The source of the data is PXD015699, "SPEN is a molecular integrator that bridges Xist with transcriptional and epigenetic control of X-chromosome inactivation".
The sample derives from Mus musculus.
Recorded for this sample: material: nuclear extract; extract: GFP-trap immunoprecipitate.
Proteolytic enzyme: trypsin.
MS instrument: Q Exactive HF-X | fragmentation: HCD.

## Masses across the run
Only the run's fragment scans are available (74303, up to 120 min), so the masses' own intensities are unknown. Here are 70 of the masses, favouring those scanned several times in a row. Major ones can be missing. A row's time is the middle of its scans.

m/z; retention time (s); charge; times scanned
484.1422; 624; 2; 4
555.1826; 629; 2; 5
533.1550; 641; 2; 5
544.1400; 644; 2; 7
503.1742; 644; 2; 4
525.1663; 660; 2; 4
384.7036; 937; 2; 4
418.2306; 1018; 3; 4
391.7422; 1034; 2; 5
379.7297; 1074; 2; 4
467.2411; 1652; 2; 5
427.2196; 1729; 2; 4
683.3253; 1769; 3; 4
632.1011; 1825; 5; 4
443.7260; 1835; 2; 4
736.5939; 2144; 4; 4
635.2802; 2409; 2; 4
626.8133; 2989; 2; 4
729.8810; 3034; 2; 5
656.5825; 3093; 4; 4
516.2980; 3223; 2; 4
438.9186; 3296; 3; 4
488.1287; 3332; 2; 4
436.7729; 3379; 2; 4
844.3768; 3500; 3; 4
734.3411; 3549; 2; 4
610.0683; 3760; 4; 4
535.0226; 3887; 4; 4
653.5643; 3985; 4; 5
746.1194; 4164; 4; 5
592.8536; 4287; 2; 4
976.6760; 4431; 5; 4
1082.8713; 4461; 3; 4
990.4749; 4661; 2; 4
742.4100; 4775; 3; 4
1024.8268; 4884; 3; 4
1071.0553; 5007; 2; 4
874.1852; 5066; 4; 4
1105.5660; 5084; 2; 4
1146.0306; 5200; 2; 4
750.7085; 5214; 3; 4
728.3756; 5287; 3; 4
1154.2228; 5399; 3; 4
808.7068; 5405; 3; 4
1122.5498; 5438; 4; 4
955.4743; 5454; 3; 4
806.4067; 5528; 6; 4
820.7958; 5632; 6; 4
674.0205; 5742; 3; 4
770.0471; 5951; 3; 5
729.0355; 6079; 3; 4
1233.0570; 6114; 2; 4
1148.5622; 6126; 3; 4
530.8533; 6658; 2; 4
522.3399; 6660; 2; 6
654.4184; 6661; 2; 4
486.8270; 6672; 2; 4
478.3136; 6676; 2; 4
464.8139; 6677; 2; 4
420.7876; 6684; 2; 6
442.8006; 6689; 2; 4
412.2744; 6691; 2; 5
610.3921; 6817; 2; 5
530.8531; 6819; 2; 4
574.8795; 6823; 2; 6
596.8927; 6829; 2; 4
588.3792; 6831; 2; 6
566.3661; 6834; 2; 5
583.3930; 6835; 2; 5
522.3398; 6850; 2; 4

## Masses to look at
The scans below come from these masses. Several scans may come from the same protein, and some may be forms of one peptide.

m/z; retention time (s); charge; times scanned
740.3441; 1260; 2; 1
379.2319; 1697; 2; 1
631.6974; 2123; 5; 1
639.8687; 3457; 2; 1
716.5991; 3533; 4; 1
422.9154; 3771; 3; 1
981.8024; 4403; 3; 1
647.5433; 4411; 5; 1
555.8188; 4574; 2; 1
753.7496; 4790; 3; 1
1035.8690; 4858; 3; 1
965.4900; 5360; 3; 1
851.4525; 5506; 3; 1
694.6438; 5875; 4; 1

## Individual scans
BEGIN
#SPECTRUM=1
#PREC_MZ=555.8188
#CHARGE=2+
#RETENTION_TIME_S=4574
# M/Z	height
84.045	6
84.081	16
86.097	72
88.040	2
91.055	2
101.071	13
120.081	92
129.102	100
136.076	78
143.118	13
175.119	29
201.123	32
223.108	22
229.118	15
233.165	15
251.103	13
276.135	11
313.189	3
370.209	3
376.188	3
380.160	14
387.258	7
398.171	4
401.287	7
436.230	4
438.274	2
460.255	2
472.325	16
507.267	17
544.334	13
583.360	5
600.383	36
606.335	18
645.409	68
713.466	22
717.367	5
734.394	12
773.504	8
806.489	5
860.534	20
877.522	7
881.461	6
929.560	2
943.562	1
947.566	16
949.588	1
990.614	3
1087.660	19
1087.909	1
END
Sequence: YSFIQALIR - 0.99
Annotation:
84.045	immonium Q-NH3
86.097	immonium L/I
101.071	immonium Q
120.081	immonium F
136.076	immonium Y
175.119	y1
223.108	a2
251.103	b2
313.189	IQA internal
380.160	b3-H2O
398.171	b3
401.287	y3
460.255	FIQA internal
472.325	y4
583.360	y5-NH3
600.383	y5
713.466	y6
860.534	y7
929.560	y8-H2O
947.566	y8
Probable co-eluting peptide: DLFQVAFNR [z=2] - b2 229.118, b3 376.188, y3 436.230, y4 507.267, y5 606.335, y6 734.394, y7 881.461

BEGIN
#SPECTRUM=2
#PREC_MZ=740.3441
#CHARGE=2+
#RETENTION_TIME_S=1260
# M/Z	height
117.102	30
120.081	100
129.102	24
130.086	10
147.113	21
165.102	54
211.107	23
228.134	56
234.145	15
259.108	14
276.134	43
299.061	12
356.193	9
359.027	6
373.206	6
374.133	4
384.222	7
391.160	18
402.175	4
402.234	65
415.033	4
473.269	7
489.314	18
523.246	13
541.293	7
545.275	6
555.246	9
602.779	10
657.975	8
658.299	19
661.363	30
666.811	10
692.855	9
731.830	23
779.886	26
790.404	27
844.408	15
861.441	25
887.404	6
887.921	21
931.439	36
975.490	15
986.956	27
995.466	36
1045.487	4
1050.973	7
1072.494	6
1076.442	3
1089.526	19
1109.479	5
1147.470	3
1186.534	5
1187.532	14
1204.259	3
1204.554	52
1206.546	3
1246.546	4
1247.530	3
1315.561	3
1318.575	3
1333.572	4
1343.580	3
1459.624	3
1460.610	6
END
Sequence: FQDNNAEGDRVSK - 0.99
Annotation:
120.081	immonium F
129.102	y1-H2O
130.086	y1-NH3
147.113	y1
234.145	y2
259.108	b2-NH3
276.134	b2
374.133	b3-NH3
391.160	b3
489.314	y4
602.779	y11++
661.363	y6
666.811	y12++
731.830	p-NH3++
790.404	y7
844.408	y8-NH3
861.441	y8
975.490	y9
1072.494	y10-NH3
1089.526	y10
1147.470	b10
1186.534	y11-H2O
1187.532	y11-NH3
1204.554	y11
1246.546	b11
1315.561	b12-H2O
1333.572	b12

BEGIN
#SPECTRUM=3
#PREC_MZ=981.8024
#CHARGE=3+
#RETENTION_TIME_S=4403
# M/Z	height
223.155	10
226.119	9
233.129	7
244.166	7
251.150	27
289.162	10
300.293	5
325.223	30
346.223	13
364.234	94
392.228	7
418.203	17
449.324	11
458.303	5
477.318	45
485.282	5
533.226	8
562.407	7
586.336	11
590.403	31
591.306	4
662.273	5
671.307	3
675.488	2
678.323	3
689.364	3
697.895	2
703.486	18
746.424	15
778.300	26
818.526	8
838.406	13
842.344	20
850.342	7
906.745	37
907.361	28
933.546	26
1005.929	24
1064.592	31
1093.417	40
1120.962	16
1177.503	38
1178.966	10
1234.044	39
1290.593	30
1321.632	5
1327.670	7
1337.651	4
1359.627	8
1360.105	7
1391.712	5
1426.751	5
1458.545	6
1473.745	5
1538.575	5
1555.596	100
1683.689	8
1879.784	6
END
Sequence: LLHLLLDDMPVKPYSDGEGGMEDENR - 0.99
Annotation:
223.155	LH-CO internal
251.150	LH internal
289.162	y2
325.223	PVK internal
346.223	b3-H2O
364.234	b3
418.203	y3
449.324	a4
477.318	b4
533.226	y4
562.407	a5
590.403	b5
662.273	y5
675.488	a6
703.486	b6
778.300	y14++
818.526	b7
842.344	y15++
850.342	y7
907.361	y8
933.546	b8
1005.929	y18++
1064.592	b9
1093.417	y10
1120.962	y20++
1177.503	y21++
1234.044	y22++
1290.593	y23++
1458.545	y13
1538.575	y14-NH3
1555.596	y14
1683.689	y15
1879.784	y17

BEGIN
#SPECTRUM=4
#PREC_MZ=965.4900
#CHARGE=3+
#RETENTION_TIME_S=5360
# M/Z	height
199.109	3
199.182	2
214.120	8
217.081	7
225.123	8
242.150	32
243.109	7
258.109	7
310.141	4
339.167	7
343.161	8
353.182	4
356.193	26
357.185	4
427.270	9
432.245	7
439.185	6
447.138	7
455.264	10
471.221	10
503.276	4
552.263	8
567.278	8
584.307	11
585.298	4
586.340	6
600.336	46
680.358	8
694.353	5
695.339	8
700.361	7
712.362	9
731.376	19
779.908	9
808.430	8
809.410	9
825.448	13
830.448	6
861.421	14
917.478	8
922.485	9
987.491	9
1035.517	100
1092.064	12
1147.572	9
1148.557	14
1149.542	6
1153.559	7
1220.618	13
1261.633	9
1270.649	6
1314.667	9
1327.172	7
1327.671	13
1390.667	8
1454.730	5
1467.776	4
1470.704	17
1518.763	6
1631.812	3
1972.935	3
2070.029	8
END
Sequence: LQNVEQLPPDEIKELCQSVMPAGIDK - 0.99
Annotation:
214.120	NV internal
225.123	b2-NH3
242.150	b2
243.109	QN internal
258.109	EQ internal
310.141	PPD internal
339.167	b3-NH3
343.161	NVE internal
356.193	b3
357.185	y7-H2O++
427.270	a4
432.245	y4
439.185	PPDE internal
455.264	b4
471.221	QNVE internal
503.276	y5
567.278	b5-NH3
584.307	b5
600.336	y6
680.358	PPDEIK internal
694.353	b6-H2O
695.339	b6-NH3
712.362	b6
731.376	y7
808.430	b7-NH3
825.448	b7
830.448	y8
917.478	y9
922.485	b8
1035.517	y19++
1092.064	y20++
1147.572	y21-NH3++
1148.557	y11
1220.618	y22++
1261.633	y12
1327.172	y24++
1327.671	y24++ M+1
1390.667	y13
1518.763	y14
2070.029	y19

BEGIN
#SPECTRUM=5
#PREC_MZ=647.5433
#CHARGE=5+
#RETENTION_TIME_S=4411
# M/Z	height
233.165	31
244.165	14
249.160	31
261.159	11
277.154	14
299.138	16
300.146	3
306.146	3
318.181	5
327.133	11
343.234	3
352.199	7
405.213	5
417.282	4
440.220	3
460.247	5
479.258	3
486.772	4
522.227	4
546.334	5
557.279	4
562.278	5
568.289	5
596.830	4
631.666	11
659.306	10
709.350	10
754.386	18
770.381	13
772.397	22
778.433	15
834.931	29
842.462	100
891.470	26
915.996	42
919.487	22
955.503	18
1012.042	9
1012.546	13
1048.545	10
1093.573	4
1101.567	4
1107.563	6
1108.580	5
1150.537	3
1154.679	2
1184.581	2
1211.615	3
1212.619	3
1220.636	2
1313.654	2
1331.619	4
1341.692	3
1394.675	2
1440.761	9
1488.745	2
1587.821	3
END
Sequence: THLYGSLLYYLQIAQRPDEPDTLEAAKK - 0.90
Annotation:
352.199	b3
405.213	YLQ internal
417.282	y4
440.220	LYY internal
486.772	y9++
659.306	b6
754.386	b7-H2O
772.397	b7
834.931	y15++
891.470	y16++
955.503	y17++
1012.042	y18++
1012.546	y18++ M+1
1048.545	b9
1093.573	y19++
1101.567	y10
1211.615	b10
1212.619	b10 M+1
1313.654	y12

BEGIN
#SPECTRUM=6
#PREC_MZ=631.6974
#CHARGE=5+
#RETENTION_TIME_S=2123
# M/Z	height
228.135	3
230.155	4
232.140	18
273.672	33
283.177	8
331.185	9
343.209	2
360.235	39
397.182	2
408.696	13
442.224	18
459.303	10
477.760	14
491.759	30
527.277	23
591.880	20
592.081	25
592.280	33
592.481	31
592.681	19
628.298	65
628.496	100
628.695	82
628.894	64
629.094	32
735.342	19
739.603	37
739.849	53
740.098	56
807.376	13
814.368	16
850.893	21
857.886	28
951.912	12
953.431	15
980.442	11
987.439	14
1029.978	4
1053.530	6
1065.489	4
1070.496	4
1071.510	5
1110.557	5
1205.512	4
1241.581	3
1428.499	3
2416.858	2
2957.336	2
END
Sequence: none found

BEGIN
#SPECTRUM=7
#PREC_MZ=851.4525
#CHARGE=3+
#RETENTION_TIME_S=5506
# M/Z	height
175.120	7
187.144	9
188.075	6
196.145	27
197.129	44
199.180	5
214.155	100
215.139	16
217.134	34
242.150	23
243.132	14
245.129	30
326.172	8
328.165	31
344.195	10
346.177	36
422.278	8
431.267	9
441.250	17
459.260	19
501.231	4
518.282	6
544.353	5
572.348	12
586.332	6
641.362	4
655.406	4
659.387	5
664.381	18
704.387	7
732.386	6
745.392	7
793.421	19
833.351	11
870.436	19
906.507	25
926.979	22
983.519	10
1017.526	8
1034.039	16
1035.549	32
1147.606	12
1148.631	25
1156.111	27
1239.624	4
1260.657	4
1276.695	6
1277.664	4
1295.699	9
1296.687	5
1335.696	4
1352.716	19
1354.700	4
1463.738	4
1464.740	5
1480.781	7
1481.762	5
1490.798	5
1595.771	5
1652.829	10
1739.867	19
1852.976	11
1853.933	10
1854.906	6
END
Sequence: QIPFTILSGDQGFLELENQFKK - 0.98
Annotation:
187.144	TI-CO internal
197.129	TI-H2O internal
214.155	a2
215.139	TI internal
217.134	PF-CO internal
242.150	b2
243.132	LE internal
245.129	PF internal
328.165	PFT-H2O internal
346.177	PFT internal
422.278	y3
459.260	IPFT internal
518.282	y8++
572.348	PFTIL internal
664.381	y5
732.386	y12-NH3++
793.421	y6
870.436	y15++
906.507	y7
926.979	y16++
983.519	y17++
1034.039	y18++
1035.549	y8
1148.631	y9
1156.111	y20++
1295.699	y10
1335.696	y11-NH3
1352.716	y11
1480.781	y12
1652.829	y14
1739.867	y15

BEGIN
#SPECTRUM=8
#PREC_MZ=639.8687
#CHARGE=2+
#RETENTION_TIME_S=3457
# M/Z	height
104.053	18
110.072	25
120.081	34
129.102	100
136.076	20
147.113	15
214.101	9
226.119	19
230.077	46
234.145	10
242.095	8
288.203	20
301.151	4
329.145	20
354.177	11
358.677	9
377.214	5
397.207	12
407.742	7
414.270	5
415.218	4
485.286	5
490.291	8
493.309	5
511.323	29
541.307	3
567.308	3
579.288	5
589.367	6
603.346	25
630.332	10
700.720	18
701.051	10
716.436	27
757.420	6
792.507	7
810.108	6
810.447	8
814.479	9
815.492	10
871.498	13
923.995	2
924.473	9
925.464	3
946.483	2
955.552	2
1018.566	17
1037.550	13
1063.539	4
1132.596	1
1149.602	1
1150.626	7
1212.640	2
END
Sequence: KLLDIEGLYSK - 0.90
Annotation:
129.102	y1-H2O
136.076	immonium Y
147.113	y1
234.145	y2
397.207	y3
567.308	y5
924.473	y8
1037.550	y9
1150.626	y10

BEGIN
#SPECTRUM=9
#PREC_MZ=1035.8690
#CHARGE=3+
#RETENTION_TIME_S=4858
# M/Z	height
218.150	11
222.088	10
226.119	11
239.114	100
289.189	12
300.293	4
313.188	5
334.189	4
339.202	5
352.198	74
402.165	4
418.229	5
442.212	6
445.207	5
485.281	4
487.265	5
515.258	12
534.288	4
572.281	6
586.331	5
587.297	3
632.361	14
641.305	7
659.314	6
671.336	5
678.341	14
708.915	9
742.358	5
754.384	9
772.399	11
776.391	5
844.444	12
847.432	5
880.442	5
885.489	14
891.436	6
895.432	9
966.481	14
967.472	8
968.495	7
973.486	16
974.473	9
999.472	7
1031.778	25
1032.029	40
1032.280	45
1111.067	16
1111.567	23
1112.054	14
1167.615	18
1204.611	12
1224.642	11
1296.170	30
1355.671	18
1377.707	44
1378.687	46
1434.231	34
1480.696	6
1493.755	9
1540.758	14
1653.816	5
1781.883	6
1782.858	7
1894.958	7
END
Compared with scan 5, the neutral mass is about 128.09 Da lighter. Recurring here: that scan's b3, b6 and b7. Shifted by that mass: that scan's y4 to 289.189 (y3 here), y10 to 973.486 (y9 here).
Sequence: THLYGSLLYYLQIAQRPDEPDTLEAAK - 0.99
Annotation:
218.150	y2
239.114	b2
289.189	y3
313.188	QIA internal
334.189	b3-H2O
352.198	b3
418.229	y4
487.265	a4
515.258	b4
572.281	b5
632.361	y6
641.305	b6-H2O
659.314	b6
671.336	y12++
754.384	b7-H2O
772.399	b7
844.444	y8
885.489	b8
973.486	y9
1111.067	y19++
1111.567	y19++ M+1
1167.615	y20++
1296.170	y23++
1377.707	y24++
1434.231	y25++
1493.755	y26-H2O++
1540.758	y14
1653.816	y15
1781.883	y16
1894.958	y17

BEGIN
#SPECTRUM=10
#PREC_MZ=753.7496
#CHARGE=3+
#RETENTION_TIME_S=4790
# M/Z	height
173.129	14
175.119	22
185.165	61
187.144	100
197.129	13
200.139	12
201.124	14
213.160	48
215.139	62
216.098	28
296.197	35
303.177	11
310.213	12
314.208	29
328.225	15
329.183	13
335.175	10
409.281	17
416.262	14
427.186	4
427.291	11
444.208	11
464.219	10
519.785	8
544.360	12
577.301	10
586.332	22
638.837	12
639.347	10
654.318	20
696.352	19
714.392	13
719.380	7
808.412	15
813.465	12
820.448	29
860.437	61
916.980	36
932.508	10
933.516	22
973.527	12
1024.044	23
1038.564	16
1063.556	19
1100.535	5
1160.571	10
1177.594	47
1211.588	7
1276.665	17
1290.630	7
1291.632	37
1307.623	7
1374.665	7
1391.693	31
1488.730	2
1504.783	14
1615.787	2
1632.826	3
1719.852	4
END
Sequence: VLTLLSQIDVNNEFEKLQR - 0.99
Annotation:
173.129	LS-CO internal
175.119	y1
185.165	a2
201.124	LS internal
213.160	b2
216.098	SQ internal
296.197	b3-H2O
303.177	y2
310.213	LTL-H2O internal
314.208	b3
328.225	LTL internal
409.281	b4-H2O
416.262	y3
427.291	b4
544.360	y4
638.837	y10++
696.352	y11++
808.412	y13-NH3++
860.437	y14++
916.980	y15++
973.527	y16++
1024.044	y17++
1063.556	y8
1160.571	y9-NH3
1177.594	y9
1276.665	y10
1374.665	y11-NH3
1391.693	y11
1504.783	y12
1632.826	y13
Probable co-eluting peptide: TLNDELEIIEGMK [z=2] - b2 215.139, b3 329.183, y3 335.175, b4 444.208, y4 464.219, y5 577.301, y8 932.508, y11 1290.630

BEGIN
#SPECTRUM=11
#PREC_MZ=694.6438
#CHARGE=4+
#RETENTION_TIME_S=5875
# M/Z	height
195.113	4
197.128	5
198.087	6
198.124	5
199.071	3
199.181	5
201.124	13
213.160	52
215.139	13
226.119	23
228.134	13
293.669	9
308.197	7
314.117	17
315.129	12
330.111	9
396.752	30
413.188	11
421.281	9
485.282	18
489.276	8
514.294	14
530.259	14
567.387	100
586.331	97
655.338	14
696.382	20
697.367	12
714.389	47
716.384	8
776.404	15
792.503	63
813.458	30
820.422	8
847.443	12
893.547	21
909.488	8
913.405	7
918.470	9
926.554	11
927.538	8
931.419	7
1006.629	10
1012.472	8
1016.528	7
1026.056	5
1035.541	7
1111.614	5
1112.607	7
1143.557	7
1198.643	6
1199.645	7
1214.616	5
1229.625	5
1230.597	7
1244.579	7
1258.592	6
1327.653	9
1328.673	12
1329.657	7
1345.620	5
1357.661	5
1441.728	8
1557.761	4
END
Sequence: VLVDSLVDDDRTLQSLLTPQPPLLK - 0.90
Annotation:
213.160	b2
308.197	PPL internal
396.752	y7++
421.281	PPLL internal
514.294	b5
567.387	y5
776.404	b14-H2O++
792.503	y7
820.422	b15-NH3++
893.547	y8
1006.629	y9
1328.673	b12

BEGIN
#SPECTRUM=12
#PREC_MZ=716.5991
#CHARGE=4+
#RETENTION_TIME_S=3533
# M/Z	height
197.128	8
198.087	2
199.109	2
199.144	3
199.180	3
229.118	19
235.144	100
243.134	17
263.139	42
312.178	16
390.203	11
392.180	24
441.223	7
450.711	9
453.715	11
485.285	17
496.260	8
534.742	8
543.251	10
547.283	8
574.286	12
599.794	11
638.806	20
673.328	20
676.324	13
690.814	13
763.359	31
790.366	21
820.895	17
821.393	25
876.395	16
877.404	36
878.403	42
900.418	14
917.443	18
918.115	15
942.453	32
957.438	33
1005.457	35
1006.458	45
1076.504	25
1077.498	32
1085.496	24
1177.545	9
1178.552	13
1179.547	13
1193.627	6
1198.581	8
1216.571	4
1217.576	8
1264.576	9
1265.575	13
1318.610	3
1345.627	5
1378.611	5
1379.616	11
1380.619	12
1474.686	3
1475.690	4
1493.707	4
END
Sequence: IDFQHAHGLQELEFIQGHSETEAAR - 0.99
Annotation:
229.118	b2
390.203	LEF internal
450.711	y8++
453.715	b8++
534.742	y10-NH3++
543.251	y10++
547.283	y5
574.286	b10++
599.794	y11++
638.806	b11++
673.328	y12++
676.324	y6
763.359	y7
900.418	y8
917.443	y24+++
957.438	y9
1085.496	y10
1198.581	y11
1265.575	b22-NH3++
1474.686	y13
1475.690	y13 M+1

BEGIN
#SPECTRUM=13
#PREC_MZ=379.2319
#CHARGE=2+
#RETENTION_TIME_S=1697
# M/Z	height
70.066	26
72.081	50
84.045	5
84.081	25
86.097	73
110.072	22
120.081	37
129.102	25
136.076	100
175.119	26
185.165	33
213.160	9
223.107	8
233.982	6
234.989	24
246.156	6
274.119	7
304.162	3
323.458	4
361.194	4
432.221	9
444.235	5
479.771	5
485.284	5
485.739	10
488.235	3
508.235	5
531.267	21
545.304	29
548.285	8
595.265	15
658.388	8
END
Sequence: VLLGEAR - 0.95
Annotation:
72.081	immonium V
84.045	immonium E-H2O
86.097	immonium L/I
175.119	y1
185.165	a2
213.160	b2
246.156	y2
432.221	y4
545.304	y5
658.388	y6

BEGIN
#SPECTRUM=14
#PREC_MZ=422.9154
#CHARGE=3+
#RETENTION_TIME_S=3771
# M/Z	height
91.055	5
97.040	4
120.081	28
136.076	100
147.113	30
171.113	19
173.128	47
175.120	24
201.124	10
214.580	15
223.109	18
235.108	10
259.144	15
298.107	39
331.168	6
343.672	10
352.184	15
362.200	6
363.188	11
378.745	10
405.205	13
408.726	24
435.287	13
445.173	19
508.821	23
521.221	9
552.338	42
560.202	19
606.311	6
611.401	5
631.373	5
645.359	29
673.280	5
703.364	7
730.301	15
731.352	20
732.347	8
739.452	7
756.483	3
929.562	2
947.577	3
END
Sequence: YSFIQALIRR - 0.99
Annotation:
120.081	immonium F
136.076	immonium Y
175.120	y1
223.109	a2
378.745	y6++
435.287	y7++
508.821	y8++
552.338	y9++
611.401	y5-NH3
739.452	y6-NH3
756.483	y6

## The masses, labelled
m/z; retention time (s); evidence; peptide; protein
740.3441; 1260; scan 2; FQDNNAEGDRVSK; Nup205
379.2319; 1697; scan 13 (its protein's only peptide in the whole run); VLLGEAR; Clpp (rests on one peptide)
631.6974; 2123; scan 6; unknown; -
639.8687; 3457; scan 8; KLLDIEGLYSK; Nup205
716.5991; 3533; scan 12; IDFQHAHGLQELEFIQGHSETEAAR; Znf451
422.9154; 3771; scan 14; YSFIQALIRR; Nup205
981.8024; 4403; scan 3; LLHLLLDDMPVKPYSDGEGGMEDENR; Nup205
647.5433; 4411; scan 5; THLYGSLLYYLQIAQRPDEPDTLEAAKK; Nup205
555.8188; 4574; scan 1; YSFIQALIR; Nup205
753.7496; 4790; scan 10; VLTLLSQIDVNNEFEKLQR; Nup205
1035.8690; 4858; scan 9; THLYGSLLYYLQIAQRPDEPDTLEAAK; Nup205
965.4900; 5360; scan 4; LQNVEQLPPDEIKELCQSVMPAGIDK; Nup205
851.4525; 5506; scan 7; QIPFTILSGDQGFLELENQFKK; Znf451
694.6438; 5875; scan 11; VLVDSLVDDDRTLQSLLTPQPPLLK; Nup205

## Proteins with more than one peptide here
- Scans 1, 2, 3, 4, 5, 8, 9, 10, 11 and 14: 10 peptides of MKIAA0225 protein (Nup205, Q6ZQG1). These scans cover residues 245-263, 1198-1223, 1478-1505, 1583-1607, 1792-1804, 1900-1925, 2033-2043 and 2048-2057 of its 2067 residues.
- Scans 7 and 12: 2 peptides of E3 SUMO-protein ligase ZNF451 (Znf451, Q8C0P7). These scans cover residues 107-131 and 968-989 of its 1056 residues.